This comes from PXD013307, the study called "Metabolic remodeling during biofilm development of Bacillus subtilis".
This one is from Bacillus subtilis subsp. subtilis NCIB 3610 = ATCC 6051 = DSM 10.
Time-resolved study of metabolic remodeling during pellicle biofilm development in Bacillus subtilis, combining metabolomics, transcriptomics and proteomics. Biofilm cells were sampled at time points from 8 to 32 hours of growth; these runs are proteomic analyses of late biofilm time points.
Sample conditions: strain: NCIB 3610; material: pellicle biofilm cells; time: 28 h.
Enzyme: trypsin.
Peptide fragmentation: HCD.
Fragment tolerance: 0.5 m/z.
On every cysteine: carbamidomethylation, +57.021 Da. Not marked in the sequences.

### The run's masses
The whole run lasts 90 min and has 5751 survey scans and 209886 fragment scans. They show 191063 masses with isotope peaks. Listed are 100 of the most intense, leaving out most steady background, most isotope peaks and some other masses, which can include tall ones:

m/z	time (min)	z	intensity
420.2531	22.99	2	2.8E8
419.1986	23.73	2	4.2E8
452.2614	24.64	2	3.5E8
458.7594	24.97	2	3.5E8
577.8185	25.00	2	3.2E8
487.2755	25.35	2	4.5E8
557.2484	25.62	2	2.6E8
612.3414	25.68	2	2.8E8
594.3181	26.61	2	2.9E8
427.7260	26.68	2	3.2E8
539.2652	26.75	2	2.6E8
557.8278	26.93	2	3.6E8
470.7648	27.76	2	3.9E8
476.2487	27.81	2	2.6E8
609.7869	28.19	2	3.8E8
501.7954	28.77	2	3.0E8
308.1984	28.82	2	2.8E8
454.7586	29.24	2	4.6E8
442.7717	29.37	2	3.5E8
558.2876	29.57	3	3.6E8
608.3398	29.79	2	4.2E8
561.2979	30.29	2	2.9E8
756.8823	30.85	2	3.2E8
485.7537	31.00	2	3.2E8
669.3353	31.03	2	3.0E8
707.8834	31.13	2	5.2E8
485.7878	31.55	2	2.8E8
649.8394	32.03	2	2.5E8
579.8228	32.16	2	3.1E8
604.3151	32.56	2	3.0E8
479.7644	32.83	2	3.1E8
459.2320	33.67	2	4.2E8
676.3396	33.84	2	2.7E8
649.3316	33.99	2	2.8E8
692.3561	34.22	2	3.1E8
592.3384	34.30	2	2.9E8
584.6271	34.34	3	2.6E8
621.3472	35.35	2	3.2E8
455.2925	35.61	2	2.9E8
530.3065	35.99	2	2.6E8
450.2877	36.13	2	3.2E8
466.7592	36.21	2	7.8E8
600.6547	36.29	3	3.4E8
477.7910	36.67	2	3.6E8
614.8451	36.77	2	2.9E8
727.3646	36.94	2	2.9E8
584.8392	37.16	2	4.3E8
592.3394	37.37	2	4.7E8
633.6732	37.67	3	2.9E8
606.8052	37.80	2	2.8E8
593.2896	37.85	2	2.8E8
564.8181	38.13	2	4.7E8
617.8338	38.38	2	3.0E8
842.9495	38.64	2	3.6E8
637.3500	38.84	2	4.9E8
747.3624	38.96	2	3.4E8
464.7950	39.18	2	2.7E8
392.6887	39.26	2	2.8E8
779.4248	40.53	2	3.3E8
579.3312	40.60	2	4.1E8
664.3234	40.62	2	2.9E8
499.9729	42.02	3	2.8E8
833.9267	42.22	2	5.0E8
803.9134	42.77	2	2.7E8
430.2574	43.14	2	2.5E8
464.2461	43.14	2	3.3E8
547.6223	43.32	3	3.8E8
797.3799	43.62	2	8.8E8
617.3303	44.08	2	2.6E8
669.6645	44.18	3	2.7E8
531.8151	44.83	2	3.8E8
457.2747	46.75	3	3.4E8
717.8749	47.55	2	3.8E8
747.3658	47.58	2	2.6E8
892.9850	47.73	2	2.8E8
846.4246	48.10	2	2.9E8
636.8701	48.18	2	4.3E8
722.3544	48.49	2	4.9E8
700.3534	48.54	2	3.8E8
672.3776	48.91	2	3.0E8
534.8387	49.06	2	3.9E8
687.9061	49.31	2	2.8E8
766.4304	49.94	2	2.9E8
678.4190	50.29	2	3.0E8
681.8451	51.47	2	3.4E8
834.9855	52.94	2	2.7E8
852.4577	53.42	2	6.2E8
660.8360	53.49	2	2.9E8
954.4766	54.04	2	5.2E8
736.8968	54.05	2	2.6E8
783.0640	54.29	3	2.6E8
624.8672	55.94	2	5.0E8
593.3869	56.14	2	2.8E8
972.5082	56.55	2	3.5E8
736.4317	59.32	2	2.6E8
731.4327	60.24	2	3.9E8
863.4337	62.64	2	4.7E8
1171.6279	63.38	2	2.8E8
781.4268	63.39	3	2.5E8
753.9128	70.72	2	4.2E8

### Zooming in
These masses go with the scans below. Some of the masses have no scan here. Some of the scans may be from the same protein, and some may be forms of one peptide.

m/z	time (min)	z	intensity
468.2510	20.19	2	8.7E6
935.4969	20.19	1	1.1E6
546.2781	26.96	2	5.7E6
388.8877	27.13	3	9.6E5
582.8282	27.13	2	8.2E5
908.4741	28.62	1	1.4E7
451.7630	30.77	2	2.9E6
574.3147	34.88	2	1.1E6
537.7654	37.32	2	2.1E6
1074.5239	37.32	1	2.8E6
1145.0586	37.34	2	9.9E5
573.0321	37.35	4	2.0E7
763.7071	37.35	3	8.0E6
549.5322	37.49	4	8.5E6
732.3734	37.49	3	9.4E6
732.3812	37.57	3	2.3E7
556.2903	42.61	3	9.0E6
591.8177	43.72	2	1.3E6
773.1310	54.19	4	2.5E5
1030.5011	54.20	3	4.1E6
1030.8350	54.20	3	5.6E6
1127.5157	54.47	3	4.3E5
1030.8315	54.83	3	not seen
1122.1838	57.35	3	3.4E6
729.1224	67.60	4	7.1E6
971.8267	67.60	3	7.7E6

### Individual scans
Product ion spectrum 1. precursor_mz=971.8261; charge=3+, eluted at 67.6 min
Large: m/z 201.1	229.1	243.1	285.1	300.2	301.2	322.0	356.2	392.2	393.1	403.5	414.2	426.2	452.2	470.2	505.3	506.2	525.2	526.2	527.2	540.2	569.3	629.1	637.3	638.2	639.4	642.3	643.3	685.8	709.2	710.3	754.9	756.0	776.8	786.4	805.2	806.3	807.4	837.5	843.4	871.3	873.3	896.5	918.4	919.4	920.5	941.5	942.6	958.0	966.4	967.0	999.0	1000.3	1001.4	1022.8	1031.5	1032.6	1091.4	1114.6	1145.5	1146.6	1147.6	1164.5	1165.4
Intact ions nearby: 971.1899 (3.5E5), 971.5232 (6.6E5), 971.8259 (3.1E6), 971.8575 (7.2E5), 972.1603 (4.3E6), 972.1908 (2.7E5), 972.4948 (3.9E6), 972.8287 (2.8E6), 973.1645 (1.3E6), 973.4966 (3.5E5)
What each peak is: y3 +GCR (392.2), y4 +I (505.3), y5 +H (642.3), y6 +Y (805.2), y7 +I (918.4), y8 +L (1031.5), y9 +N (1145.5), y10(2+) +Q (637.3), y16(2+) (958.0), b2 +DL (229.1), b3 +A (300.2), b9 (1000.3), b5-H2O (470.2), b6-H2O (569.3), a2 (201.1), y21(3+) or a8 (843.4), y3+i (393.1), y4+i (506.2), y5+i (643.3), b9+i (1001.4)
Assignment: DLASTVFHELETPSIQNLIYHIGCR (prob. 99%)

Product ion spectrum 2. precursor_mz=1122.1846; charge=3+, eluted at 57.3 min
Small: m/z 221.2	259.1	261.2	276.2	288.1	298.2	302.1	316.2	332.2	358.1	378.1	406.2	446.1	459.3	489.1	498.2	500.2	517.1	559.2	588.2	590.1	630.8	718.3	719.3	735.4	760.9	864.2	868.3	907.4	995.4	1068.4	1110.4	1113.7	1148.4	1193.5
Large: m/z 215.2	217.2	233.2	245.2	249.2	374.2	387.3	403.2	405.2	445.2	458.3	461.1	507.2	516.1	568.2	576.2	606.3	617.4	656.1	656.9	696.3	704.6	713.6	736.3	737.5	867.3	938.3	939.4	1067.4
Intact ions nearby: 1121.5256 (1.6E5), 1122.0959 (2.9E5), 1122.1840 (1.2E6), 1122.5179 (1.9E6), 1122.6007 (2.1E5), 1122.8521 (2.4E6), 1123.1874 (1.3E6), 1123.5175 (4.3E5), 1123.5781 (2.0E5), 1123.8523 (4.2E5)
What each peak is: y2 +EK (276.2), y3 +E (405.2), y4 +Y (568.2), y6 +PA (736.3), y7 +M (867.3), y8 +A (938.3), y9 +E (1067.4), b2 +FL (261.2), b7 (864.2), b8 +M (995.4), b8(2+) (498.2), b9 +D (1110.4), b10(2+) +T (606.3), b12(2+) +IT (713.6), y2-NH3 (259.1), y6-H2O (718.3), y6-NH3 (719.3), b3-H2O (358.1), b10-H2O (1193.5), y6+i (737.5), y7+i (868.3), y8+i (939.4), y9+i (1068.4)
Assignment: FLDTYSHMDTITLTGEDIPFEAMPAYEEK (prob. 99%)

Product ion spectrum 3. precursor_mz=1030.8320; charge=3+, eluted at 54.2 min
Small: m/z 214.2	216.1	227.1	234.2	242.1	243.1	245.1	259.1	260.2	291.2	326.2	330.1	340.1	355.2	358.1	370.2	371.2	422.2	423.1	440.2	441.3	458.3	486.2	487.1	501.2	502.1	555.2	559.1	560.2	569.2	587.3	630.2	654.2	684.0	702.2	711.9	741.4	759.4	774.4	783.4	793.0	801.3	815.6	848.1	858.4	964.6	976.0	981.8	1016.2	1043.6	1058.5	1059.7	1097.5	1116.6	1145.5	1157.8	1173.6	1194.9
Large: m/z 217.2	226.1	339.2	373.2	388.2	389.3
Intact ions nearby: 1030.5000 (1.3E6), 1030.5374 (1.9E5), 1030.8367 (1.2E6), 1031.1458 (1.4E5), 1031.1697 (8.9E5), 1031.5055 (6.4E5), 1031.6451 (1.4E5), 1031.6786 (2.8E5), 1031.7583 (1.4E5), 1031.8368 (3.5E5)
What each peak is: y2 +SK (234.2), y3 +G (291.2), y4 +P (388.2), y5 +I (501.2), y7 +EE (759.4), y8 +V (858.4), y11 +DTV (1173.6), y17(2+) (964.6), b2 +FP (245.1), b3 +Q (373.2), b4 +L (486.2), b5 +T (587.3), b7 +DV (801.3), y4-H2O (370.2), b3-H2O (355.2), a2 (217.2), a4 (458.3), y20(2+) or b10-H2O (1145.5), y4+i (389.3), b4+i (487.1), y5+i (502.1)
Assignment: FPQLTDVSFQSQN[Deamidated]HTWDTVVEEIPGSK (prob. 50%) / FPQLTDVSFQSQ[Deamidated]NHTWDTVVEEIPGSK (prob. 30%) / FPQLTDVSFQ[Deamidated]SQNHTWDTVVEEIPGSK (prob. 10%)
Localization is not certain.

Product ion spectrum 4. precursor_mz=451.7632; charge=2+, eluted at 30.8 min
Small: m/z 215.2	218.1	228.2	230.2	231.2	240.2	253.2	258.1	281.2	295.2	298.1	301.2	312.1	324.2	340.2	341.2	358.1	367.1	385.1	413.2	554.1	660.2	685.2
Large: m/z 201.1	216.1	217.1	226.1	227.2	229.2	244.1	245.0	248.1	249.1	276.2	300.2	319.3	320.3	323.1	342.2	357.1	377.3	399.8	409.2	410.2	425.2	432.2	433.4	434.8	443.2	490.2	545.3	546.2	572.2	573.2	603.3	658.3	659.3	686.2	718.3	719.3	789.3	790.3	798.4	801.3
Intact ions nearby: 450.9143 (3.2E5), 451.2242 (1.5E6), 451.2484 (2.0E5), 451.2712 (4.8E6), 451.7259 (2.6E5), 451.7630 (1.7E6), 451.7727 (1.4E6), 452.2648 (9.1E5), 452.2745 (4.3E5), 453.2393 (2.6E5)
What each peak is: y2 +EK (276.2), y3 +T (377.3), y4 +I (490.2), y5 +I (603.3), y6 +D (718.3), y7 +A (789.3), b3 +LAD (300.2), b4 +I (413.2), y2-H2O (258.1), y6+i (719.3), y7+i (790.3)
Assignment: LADIITEK (prob. 99%)

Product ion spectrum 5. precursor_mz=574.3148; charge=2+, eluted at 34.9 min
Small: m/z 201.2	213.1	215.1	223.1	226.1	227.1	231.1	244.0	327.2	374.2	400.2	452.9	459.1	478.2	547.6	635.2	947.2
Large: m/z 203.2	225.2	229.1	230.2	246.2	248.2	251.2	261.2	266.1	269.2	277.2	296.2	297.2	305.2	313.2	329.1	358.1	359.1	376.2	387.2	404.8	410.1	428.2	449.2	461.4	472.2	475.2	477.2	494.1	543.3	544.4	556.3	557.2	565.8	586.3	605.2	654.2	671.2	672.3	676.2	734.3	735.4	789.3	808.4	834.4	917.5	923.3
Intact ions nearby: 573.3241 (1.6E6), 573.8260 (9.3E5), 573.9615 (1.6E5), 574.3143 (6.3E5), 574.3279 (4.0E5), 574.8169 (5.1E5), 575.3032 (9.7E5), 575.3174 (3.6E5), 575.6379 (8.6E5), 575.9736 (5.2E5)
What each peak is: y2 +AR (246.2), y3 +L (359.1), y4 +L (472.2), y5 +A (543.3), y6 +Q (671.2), y7 +H (808.4), y7(2+) (404.8), y8(2+) +I (461.4), b4 (477.2), b5 +Q (605.2), b6 +A (676.2), b7 +L (789.3), b4-H2O (459.1), p-H2O(2+) (565.8), b4+i (478.2), y5+i (544.4), y6+i (672.3)
Assignment: [Gln->pyro-Glu]-QDIHQALLAR (prob. 99%)

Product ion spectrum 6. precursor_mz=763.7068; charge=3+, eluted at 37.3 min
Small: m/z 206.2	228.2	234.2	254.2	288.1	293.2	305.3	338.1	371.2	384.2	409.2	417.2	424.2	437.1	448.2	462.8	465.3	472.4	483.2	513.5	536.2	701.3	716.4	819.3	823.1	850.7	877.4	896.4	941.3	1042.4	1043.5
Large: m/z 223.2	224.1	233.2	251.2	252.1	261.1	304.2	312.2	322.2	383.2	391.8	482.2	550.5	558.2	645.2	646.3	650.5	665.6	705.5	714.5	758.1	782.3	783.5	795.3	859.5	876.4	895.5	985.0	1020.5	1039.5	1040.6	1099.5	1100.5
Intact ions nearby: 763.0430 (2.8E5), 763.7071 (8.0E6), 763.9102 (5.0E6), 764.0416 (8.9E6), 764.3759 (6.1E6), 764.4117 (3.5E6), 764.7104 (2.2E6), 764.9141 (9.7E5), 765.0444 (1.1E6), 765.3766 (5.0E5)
What each peak is: y2 +HR (312.2), y3 +A (383.2), y4 +V (482.2), y5 +Y (645.2), y6 +H (782.3), y6(2+) (391.8), y7 +L (895.5), y7(2+) (448.2), y8 +F (1042.4), y9 +G (1099.5), y11(2+) +TE (665.6), y14(2+) +GTT (795.3), y16(2+) +YE (941.3), b2 +HL (251.2), b3 +A (322.2), b4 +S (409.2), b6 +YE (701.3), b15(2+) (823.1), y4-NH3 (465.3), b2-H2O (233.2), b3-H2O (304.2), b10-H2O (1043.5), a2 (223.2), y15(2+) or b8 (859.5), y3+i (384.2), y4+i (483.2), y5+i (646.3), y6+i (783.5), y7+i (896.4)
Assignment: HLASYEGTTTEGFLHYVAHR (prob. 99%)

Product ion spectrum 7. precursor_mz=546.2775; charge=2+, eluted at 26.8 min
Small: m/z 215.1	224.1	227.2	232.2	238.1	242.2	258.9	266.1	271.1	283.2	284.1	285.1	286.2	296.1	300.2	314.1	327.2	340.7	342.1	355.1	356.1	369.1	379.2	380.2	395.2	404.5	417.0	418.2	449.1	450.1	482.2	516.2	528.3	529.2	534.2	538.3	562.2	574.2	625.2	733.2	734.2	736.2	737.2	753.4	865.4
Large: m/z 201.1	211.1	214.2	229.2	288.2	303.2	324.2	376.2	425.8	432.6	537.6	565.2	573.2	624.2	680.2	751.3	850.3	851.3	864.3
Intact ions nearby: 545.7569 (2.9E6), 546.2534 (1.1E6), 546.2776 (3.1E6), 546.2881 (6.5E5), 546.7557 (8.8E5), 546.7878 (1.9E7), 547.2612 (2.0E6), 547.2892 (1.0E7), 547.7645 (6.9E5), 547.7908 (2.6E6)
What each peak is: y2 +GR (232.2), y3 +A (303.2), y7 (753.4), y8 +P (850.3), y8(2+) (425.8), b2 +QI (242.2), y3-NH3 (286.2), b2-H2O (224.1), b5-NH3 (538.3), a2 (214.2), y6 or b6-H2O (624.2), p-H2O(2+) (537.6), y8+i (851.3)
Assignment: QIPESSFAGR (prob. 99%)

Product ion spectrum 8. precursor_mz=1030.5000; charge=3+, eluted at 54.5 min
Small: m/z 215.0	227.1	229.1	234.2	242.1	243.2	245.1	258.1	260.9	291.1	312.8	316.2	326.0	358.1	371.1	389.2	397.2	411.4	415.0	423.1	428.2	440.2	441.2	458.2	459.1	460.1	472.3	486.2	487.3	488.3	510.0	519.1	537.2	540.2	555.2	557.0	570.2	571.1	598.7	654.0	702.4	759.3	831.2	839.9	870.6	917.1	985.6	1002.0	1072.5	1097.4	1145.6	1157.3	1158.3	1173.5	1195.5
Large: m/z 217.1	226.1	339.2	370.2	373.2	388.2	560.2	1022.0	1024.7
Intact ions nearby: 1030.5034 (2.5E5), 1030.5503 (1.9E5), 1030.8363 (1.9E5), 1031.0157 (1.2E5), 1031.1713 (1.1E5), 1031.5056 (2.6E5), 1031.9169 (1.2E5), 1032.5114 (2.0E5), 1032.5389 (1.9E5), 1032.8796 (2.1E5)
What each peak is: y2 +SK (234.2), y3 +G (291.1), y4 +P (388.2), y7 +EEI (759.3), y11 (1173.5), b2 +FP (245.1), b3 +Q (373.2), b4 +L (486.2), b6 +TD (702.4), y4-H2O (370.2), a2 or y2-NH3 (217.1), p-H2O(3+) (1024.7), y4+i (389.2)
Assignment: FPQLTDVSFQSQNHTWDTVVEEIPGSK (prob. 90%)

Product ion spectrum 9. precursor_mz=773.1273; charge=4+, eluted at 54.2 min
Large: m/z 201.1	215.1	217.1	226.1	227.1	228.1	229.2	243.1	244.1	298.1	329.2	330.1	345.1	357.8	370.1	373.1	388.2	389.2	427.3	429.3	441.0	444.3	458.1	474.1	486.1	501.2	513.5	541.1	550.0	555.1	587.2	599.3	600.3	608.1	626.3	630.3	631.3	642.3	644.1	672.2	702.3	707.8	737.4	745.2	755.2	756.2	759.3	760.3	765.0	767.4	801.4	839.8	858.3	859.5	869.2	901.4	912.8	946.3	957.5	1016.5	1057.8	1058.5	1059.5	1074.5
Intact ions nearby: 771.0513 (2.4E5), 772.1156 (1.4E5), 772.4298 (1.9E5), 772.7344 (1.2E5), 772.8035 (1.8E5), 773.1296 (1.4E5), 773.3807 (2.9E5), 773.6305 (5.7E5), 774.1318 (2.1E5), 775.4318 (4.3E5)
Same neutral mass as scan 8, at another charge and at about the same time. Recurring here: scan 8's b3, b4, b6, y4 and y7.
What each peak is: y4 (388.2), y5 +I (501.2), y6 +E (630.3), y7 +E (759.3), y8 +V (858.3), y9 +V (957.5), y10 +T (1058.5), b3 +FPQ (373.1), b4 +L (486.1), b5 +T (587.2), b6 +D (702.3), b7 +V (801.4), b17(2+) (1016.5), a2 (217.1), a3 (345.1), y4+i (389.2), y6+i (631.3), y7+i (760.3), y8+i (859.5), y10+i (1059.5)
Assignment: FPQLTDVSFQSQNHTWDTVVEEIPGSK (prob. 90%)

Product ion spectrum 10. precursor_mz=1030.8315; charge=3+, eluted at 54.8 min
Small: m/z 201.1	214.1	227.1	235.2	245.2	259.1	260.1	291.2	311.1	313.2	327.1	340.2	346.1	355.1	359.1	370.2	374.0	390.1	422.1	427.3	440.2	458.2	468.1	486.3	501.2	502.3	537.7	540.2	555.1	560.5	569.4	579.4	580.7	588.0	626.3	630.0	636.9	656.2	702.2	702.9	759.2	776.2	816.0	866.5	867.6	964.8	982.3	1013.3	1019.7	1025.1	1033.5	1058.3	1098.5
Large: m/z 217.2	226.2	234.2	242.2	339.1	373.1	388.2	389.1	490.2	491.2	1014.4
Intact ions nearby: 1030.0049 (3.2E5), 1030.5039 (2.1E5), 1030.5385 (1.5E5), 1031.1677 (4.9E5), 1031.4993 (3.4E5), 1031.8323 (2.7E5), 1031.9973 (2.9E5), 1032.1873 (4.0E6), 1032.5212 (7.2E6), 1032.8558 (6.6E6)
What each peak is: y2 +SK (234.2), y3 +G (291.2), y4 +P (388.2), y5 +I (501.2), b2 +FP (245.2), b3 +Q (373.1), b4 +L (486.3), b14(2+) (816.0), b15(2+) +T (866.5), y4-H2O (370.2), b3-H2O (355.1), b5-H2O (569.4), a2 or y2-NH3 (217.2), b3+i (374.0), y4+i (389.1)
Assignment: FPQLTDVSFQSQN[Deamidated]HTWDTVVEEIPGSK (prob. 45%) / FPQLTDVSFQSQ[Deamidated]NHTWDTVVEEIPGSK (prob. 25%) / FPQLTDVSFQ[Deamidated]SQNHTWDTVVEEIPGSK (prob. 15%) / FPQLTDVSFQSQNHTWDTVVEEIPGSK at M+1 (prob. 10%)

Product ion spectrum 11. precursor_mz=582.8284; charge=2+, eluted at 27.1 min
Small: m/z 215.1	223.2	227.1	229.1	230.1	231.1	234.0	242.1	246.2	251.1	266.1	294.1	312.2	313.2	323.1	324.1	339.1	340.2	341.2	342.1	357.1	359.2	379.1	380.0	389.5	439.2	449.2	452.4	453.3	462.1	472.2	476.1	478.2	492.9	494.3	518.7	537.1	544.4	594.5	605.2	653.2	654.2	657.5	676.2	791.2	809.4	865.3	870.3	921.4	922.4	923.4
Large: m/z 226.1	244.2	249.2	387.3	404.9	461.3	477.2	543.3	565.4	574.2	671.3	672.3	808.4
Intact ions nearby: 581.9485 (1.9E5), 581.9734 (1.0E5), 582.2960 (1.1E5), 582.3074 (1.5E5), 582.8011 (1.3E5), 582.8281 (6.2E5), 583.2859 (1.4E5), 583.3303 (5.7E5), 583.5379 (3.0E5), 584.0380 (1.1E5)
Relative to scan 5, the neutral mass is about 17.03 Da heavier. Recurring here: that scan's y2, y3, y4, y5, y6, y7, y7(2+) and y8(2+). Moved by the same mass: that scan's b4 to 494.3.
What each peak is: y2 +AR (246.2), y3 +L (359.2), y4 +L (472.2), y5 +A (543.3), y6 +Q (671.3), y7 +H (808.4), y7(2+) (404.9), y8(2+) +I (461.3), y9(2+) +D (518.7), b2 +QD (244.2), b3 +I (357.1), b4 +H (494.3), y2-NH3 (229.1), y3-NH3 (342.1), b2-H2O (226.1), b3-H2O (339.1), b4-H2O (476.1), b4-NH3 (477.2), b5-NH3 (605.2), b6-NH3 (676.2), p-H2O(2+) (574.2), b4-NH3+i (478.2), y5+i (544.4), y6+i (672.3), y7+i (809.4)
Assignment: QDIHQALLAR (prob. 99%)

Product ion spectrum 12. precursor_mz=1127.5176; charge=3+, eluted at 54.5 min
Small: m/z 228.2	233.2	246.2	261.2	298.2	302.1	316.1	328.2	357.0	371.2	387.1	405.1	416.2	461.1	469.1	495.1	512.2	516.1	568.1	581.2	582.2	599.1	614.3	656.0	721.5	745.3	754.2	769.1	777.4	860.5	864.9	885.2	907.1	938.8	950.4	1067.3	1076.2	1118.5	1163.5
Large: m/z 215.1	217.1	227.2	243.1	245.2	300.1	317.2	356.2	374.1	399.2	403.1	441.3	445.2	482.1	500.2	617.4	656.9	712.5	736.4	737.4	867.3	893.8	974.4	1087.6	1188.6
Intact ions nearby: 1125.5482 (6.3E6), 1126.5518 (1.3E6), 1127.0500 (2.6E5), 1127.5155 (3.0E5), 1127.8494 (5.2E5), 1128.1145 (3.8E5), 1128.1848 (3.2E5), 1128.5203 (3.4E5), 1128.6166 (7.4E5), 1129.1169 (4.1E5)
Against scan 2, the neutral mass is about 16.00 Da heavier. The peaks in common include scan 2's b2, y3, y4, y6, y7 and y9. Moved by the same mass, divided by the ion's charge: that scan's b10(2+) to 614.3, b12(2+) to 721.5.
What each peak is: y3 +EEK (405.1), y4 +Y (568.1), y6 +PA (736.4), y7 +M (867.3), y9 +EA (1067.3), b2 +FL (261.2), b10(2+) (614.3), b12(2+) +IT (721.5), y3-H2O (387.1), b2-H2O (243.1), a2 (233.2), y6+i (737.4)
Assignment: FLDTYSHM[Oxidation]DTITLTGEDIPFEAMPAYEEK (prob. 90%)

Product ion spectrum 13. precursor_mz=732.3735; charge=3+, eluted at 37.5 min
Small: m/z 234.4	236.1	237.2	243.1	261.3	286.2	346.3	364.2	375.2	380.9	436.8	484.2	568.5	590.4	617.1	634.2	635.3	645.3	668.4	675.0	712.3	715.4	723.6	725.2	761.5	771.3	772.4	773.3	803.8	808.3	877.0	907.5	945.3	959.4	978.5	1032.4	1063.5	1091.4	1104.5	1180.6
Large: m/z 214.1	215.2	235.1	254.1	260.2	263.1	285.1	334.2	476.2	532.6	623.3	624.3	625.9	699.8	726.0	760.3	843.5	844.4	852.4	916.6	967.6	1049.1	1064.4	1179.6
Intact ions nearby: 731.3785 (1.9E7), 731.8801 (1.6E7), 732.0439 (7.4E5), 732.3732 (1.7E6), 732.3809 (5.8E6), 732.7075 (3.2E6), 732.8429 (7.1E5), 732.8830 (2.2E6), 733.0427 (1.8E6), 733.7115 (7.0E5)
What each peak is: y3 +VTR (375.2), y4 +T (476.2), y5 +F (623.3), y6 +H (760.3), y6(2+) (380.9), y12(2+) (725.2), y13(2+) +R (803.8), y14(2+) +P (852.4), y15(2+) +E (916.6), b2 +VY (263.1), b3 +T (364.2), b5 +EP (590.4), b7 +RP (843.5), y15-H2O(2+) (907.5), a2 (235.1), y5+i (624.3), y6+i (761.5)
Assignment: VYTEPRPPYGFQHFTVTR (prob. 98%)

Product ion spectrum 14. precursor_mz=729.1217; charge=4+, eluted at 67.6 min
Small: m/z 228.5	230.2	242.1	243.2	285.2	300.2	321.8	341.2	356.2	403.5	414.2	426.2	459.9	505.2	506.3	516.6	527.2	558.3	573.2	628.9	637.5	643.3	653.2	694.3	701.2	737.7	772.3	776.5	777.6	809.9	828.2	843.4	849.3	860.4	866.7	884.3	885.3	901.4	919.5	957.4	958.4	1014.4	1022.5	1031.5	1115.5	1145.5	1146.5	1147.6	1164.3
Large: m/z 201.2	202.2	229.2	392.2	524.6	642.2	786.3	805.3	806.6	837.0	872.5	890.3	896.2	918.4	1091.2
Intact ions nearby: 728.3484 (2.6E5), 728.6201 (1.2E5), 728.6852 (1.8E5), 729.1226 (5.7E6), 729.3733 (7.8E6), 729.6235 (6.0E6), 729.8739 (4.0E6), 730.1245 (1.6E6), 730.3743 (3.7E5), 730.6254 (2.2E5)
Same neutral mass as scan 1, in a different charge state and at about the same time. Shared peaks include that scan's b3, y3, y4, y5, y6, y7, y8 and y9.
What each peak is: y3 +GCR (392.2), y4 +I (505.2), y5 +H (642.2), y6 +Y (805.3), y7 +I (918.4), y8 +L (1031.5), y9 +N (1145.5), y13(2+) (786.3), y13(3+) (524.6), y23(3+) (896.2), b2 +DL (229.2), b3 +A (300.2), a2 (201.2), a8 or y21(3+) (843.4), y4+i (506.3), y5+i (643.3), y7+i (919.5), y9+i (1146.5)
Assignment: DLASTVFHELETPSIQNLIYHIGCR (prob. 99%)

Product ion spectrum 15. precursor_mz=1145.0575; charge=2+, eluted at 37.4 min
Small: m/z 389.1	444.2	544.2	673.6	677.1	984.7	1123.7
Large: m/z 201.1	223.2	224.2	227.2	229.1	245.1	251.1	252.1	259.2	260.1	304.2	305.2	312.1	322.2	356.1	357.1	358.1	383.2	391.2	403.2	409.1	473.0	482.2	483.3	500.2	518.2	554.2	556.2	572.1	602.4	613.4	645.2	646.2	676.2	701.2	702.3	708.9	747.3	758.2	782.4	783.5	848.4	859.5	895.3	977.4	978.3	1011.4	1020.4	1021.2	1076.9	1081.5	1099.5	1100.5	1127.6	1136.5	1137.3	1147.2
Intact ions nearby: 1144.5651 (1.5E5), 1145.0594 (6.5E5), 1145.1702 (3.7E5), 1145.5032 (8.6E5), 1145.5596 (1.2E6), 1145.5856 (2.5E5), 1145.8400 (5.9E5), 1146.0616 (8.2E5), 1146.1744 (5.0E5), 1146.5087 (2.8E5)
The same neutral mass as scan 6, at another charge and at about the same time. Recurring here: scan 6's b4, b6, y2, y3, y4, y5, y6 and y9.
What each peak is: y2 +HR (312.1), y3 +A (383.2), y4 +V (482.2), y5 +Y (645.2), y6 +H (782.4), y9 +GFL (1099.5), y18(2+) (1020.4), b2 +HL (251.1), b3 +A (322.2), b4 +S (409.1), b5 +Y (572.1), b6 +E (701.2), b7 +G (758.2), y9-H2O (1081.5), b3-H2O (304.2), b4-H2O (391.2), b5-H2O (554.2), a2 (223.2), a5 (544.2), b8 or y15(2+) (859.5), p-H2O(2+) (1136.5), y4+i (483.3), y5+i (646.2), b6+i (702.3)
Assignment: HLASYEGTTTEGFLHYVAHR (prob. 99%)

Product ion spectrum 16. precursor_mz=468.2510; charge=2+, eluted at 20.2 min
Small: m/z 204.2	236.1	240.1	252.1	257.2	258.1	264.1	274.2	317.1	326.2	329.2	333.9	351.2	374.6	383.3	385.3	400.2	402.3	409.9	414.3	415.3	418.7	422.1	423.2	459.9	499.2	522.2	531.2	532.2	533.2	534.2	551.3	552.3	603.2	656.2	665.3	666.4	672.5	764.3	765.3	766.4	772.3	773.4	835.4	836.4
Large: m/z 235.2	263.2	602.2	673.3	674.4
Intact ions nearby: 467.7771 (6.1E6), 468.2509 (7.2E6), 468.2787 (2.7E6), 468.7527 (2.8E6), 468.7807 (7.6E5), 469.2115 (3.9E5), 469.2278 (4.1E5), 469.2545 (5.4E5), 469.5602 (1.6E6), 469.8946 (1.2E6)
What each peak is: y3 +QVR (402.3), y4 +E (531.2), y5 +A (602.2), y6 +A (673.3), y7 +V (772.3), b2 +YV (263.2), a2 (235.2), y4+i (532.2), y5+i (603.2), y6+i (674.4), y7+i (773.4)
Assignment: YVAAEQVR (prob. 99%)

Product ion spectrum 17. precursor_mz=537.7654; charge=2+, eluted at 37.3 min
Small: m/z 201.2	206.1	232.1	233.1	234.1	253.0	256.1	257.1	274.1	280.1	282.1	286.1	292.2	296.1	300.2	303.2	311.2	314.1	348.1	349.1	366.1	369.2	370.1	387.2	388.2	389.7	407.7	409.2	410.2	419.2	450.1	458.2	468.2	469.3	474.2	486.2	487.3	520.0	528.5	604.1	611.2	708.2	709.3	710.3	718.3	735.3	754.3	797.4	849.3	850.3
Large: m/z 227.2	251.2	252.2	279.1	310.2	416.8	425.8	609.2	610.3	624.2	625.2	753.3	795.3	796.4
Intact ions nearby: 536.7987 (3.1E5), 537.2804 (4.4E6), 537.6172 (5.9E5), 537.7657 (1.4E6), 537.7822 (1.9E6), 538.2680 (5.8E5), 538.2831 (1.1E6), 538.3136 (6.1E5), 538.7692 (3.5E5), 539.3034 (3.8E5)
Compared with scan 7, this peptide measures about 17.02 Da lighter. The peaks in common include that scan's y2, y3, y7, y8 and y8(2+).
What each peak is: y2 +GR (232.1), y3 +A (303.2), y4 +F (450.1), y6 +SS (624.2), y7 +E (753.3), y8 +P (850.3), y8(2+) (425.8), y3-NH3 (286.1), y7-H2O (735.3), y8-H2O(2+) (416.8)
Assignment: [Gln->pyro-Glu]-QIPESSFAGR (prob. 99%)

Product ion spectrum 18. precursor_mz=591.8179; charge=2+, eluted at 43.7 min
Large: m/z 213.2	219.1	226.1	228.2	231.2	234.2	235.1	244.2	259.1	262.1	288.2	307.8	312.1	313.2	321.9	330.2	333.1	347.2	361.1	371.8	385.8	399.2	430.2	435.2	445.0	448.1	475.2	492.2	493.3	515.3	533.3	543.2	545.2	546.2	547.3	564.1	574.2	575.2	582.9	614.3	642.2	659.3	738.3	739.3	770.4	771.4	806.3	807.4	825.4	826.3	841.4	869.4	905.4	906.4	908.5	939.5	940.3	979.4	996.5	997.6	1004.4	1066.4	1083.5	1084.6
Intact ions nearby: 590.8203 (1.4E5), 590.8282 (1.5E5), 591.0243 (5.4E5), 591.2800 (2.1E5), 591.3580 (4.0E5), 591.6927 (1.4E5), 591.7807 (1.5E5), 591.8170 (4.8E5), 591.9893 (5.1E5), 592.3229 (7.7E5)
What each peak is: y2 +IR (288.2), y3 +F (435.2), y4 +G (492.2), y6 +FV (738.3), y7 +S (825.4), y8 +N (939.5), y9 +G (996.5), y10 +S (1083.5), b3 +VSG (244.2), y4-NH3 (475.2), b3-H2O (226.1), b6-H2O (574.2), a4 (330.2), p-H2O(2+) (582.9), y4+i (493.3), y6+i (739.3), y7+i (826.3), y9+i (997.6), y10+i (1084.6)
Assignment: VSGNSFVGFIR (prob. 99%)

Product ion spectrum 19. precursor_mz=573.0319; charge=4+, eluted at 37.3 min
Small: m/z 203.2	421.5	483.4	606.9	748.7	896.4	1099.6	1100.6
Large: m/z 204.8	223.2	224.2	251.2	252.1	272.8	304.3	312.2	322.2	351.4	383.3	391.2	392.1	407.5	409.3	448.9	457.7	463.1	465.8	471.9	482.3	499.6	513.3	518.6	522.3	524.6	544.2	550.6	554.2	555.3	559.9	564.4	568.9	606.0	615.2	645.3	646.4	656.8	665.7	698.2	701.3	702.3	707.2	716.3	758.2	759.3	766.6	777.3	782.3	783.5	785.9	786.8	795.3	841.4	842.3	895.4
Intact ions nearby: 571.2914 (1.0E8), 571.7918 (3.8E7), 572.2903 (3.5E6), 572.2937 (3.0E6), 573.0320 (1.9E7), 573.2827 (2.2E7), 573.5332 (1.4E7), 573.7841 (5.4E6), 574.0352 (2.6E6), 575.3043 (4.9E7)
Same neutral mass as scan 6, in a different charge state and at about the same time. The peaks in common include that scan's y3, y4, y5, y6, y7, y9, y11(2+) and y14(2+).
What each peak is: y2 +HR (312.2), y3 +A (383.3), y4 +V (482.3), y5 +Y (645.3), y6 +H (782.3), y7 +L (895.4), y9 +GF (1099.6), y9(2+) (550.6), y10(2+) +E (615.2), y11(2+) +T (665.7), y12(2+) +T (716.3), y13(2+) +T (766.6), y14(2+) +G (795.3), b2 +HL (251.2), b3 +A (322.2), b4 +S (409.3), b6 +YE (701.3), b6(2+) (351.4), b7 +G (758.2), b13(2+) (698.2), b3-H2O (304.3), b4-H2O (391.2), b5-H2O (554.2), b8-H2O (841.4), a2 (223.2), y4+i (483.4), y5+i (646.4), b6+i (702.3), b7+i (759.3), b8-H2O+i (842.3), y7+i (896.4)
Assignment: HLASYEGTTTEGFLHYVAHR (prob. 99%)

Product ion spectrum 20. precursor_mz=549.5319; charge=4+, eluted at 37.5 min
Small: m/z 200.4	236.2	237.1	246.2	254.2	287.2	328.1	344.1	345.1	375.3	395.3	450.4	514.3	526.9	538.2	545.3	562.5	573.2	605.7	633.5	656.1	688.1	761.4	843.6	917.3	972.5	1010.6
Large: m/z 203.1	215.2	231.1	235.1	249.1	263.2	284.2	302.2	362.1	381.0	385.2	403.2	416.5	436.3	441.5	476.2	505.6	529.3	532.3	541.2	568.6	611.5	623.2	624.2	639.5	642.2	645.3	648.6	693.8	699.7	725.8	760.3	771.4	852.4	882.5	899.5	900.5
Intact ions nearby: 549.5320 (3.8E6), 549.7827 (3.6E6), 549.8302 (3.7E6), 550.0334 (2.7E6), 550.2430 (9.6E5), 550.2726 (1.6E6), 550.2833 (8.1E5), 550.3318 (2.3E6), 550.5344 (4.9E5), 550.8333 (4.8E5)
The same neutral mass as scan 13, in a different charge state and at about the same time. Shared peaks include scan 13's b2, y3, y4, y5, y6 and y14(2+).
What each peak is: y3 +VTR (375.3), y4 +T (476.2), y5 +F (623.2), y6 +H (760.3), y12(2+) (725.8), y14(2+) +PR (852.4), y14(3+) (568.6), y15(3+) +E (611.5), y17(3+) +YT (699.7), b2 +VY (263.2), a2 (235.1), b11-H2O(2+) or y16(3+) (645.3), p-H2O(4+) (545.3), y5+i (624.2), y6+i (761.4)
Assignment: VYTEPRPPYGFQHFTVTR (prob. 99%)

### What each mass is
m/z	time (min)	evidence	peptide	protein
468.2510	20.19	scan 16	YVAAEQVR	pucL
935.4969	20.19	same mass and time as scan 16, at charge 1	YVAAEQVR	pucL
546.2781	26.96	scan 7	QIPESSFAGR	pucL
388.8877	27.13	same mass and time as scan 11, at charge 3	QDIHQALLAR	pucL
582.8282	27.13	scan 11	QDIHQALLAR	pucL
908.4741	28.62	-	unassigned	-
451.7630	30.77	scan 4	LADIITEK	pucL
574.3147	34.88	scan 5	[Gln->pyro-Glu]-QDIHQALLAR	pucL
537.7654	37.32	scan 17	[Gln->pyro-Glu]-QIPESSFAGR	pucL
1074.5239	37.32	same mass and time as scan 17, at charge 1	[Gln->pyro-Glu]-QIPESSFAGR	pucL
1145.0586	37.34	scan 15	HLASYEGTTTEGFLHYVAHR	pucL
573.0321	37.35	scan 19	HLASYEGTTTEGFLHYVAHR	pucL
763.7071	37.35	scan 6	HLASYEGTTTEGFLHYVAHR	pucL
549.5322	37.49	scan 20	VYTEPRPPYGFQHFTVTR	pucL
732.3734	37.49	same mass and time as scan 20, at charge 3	VYTEPRPPYGFQHFTVTR	pucL
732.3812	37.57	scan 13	VYTEPRPPYGFQHFTVTR	pucL
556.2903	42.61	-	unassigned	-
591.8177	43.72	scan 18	VSGNSFVGFIR	pucL
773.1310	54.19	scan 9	FPQLTDVSFQSQNHTWDTVVEEIPGSK	pucL
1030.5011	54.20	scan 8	FPQLTDVSFQSQNHTWDTVVEEIPGSK	pucL
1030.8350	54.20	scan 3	FPQLTDVSFQSQN[Deamidated]HTWDTVVEEIPGSK (site uncertain)	pucL
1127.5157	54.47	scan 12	FLDTYSHM[Oxidation]DTITLTGEDIPFEAMPAYEEK	pucL
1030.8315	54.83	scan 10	FPQLTDVSFQSQN[Deamidated]HTWDTVVEEIPGSK (modification uncertain)	pucL
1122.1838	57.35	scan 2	FLDTYSHMDTITLTGEDIPFEAMPAYEEK	pucL
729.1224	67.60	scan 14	DLASTVFHELETPSIQNLIYHIGCR	pucL
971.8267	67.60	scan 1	DLASTVFHELETPSIQNLIYHIGCR	pucL

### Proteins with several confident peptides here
- Scans 1, 2, 3, 4, 5, 6, 7, 8, 9, 10, 11, 12, 13, 14, 15, 16, 17, 18, 19 and 20: 10 peptides of Uric acid degradation bifunctional protein PucL (pucL, O32141). These scans cover residues 126-135, 159-166, 197-206, 249-297, 344-354, 392-424, 429-455 and 458-475 of its 494 residues.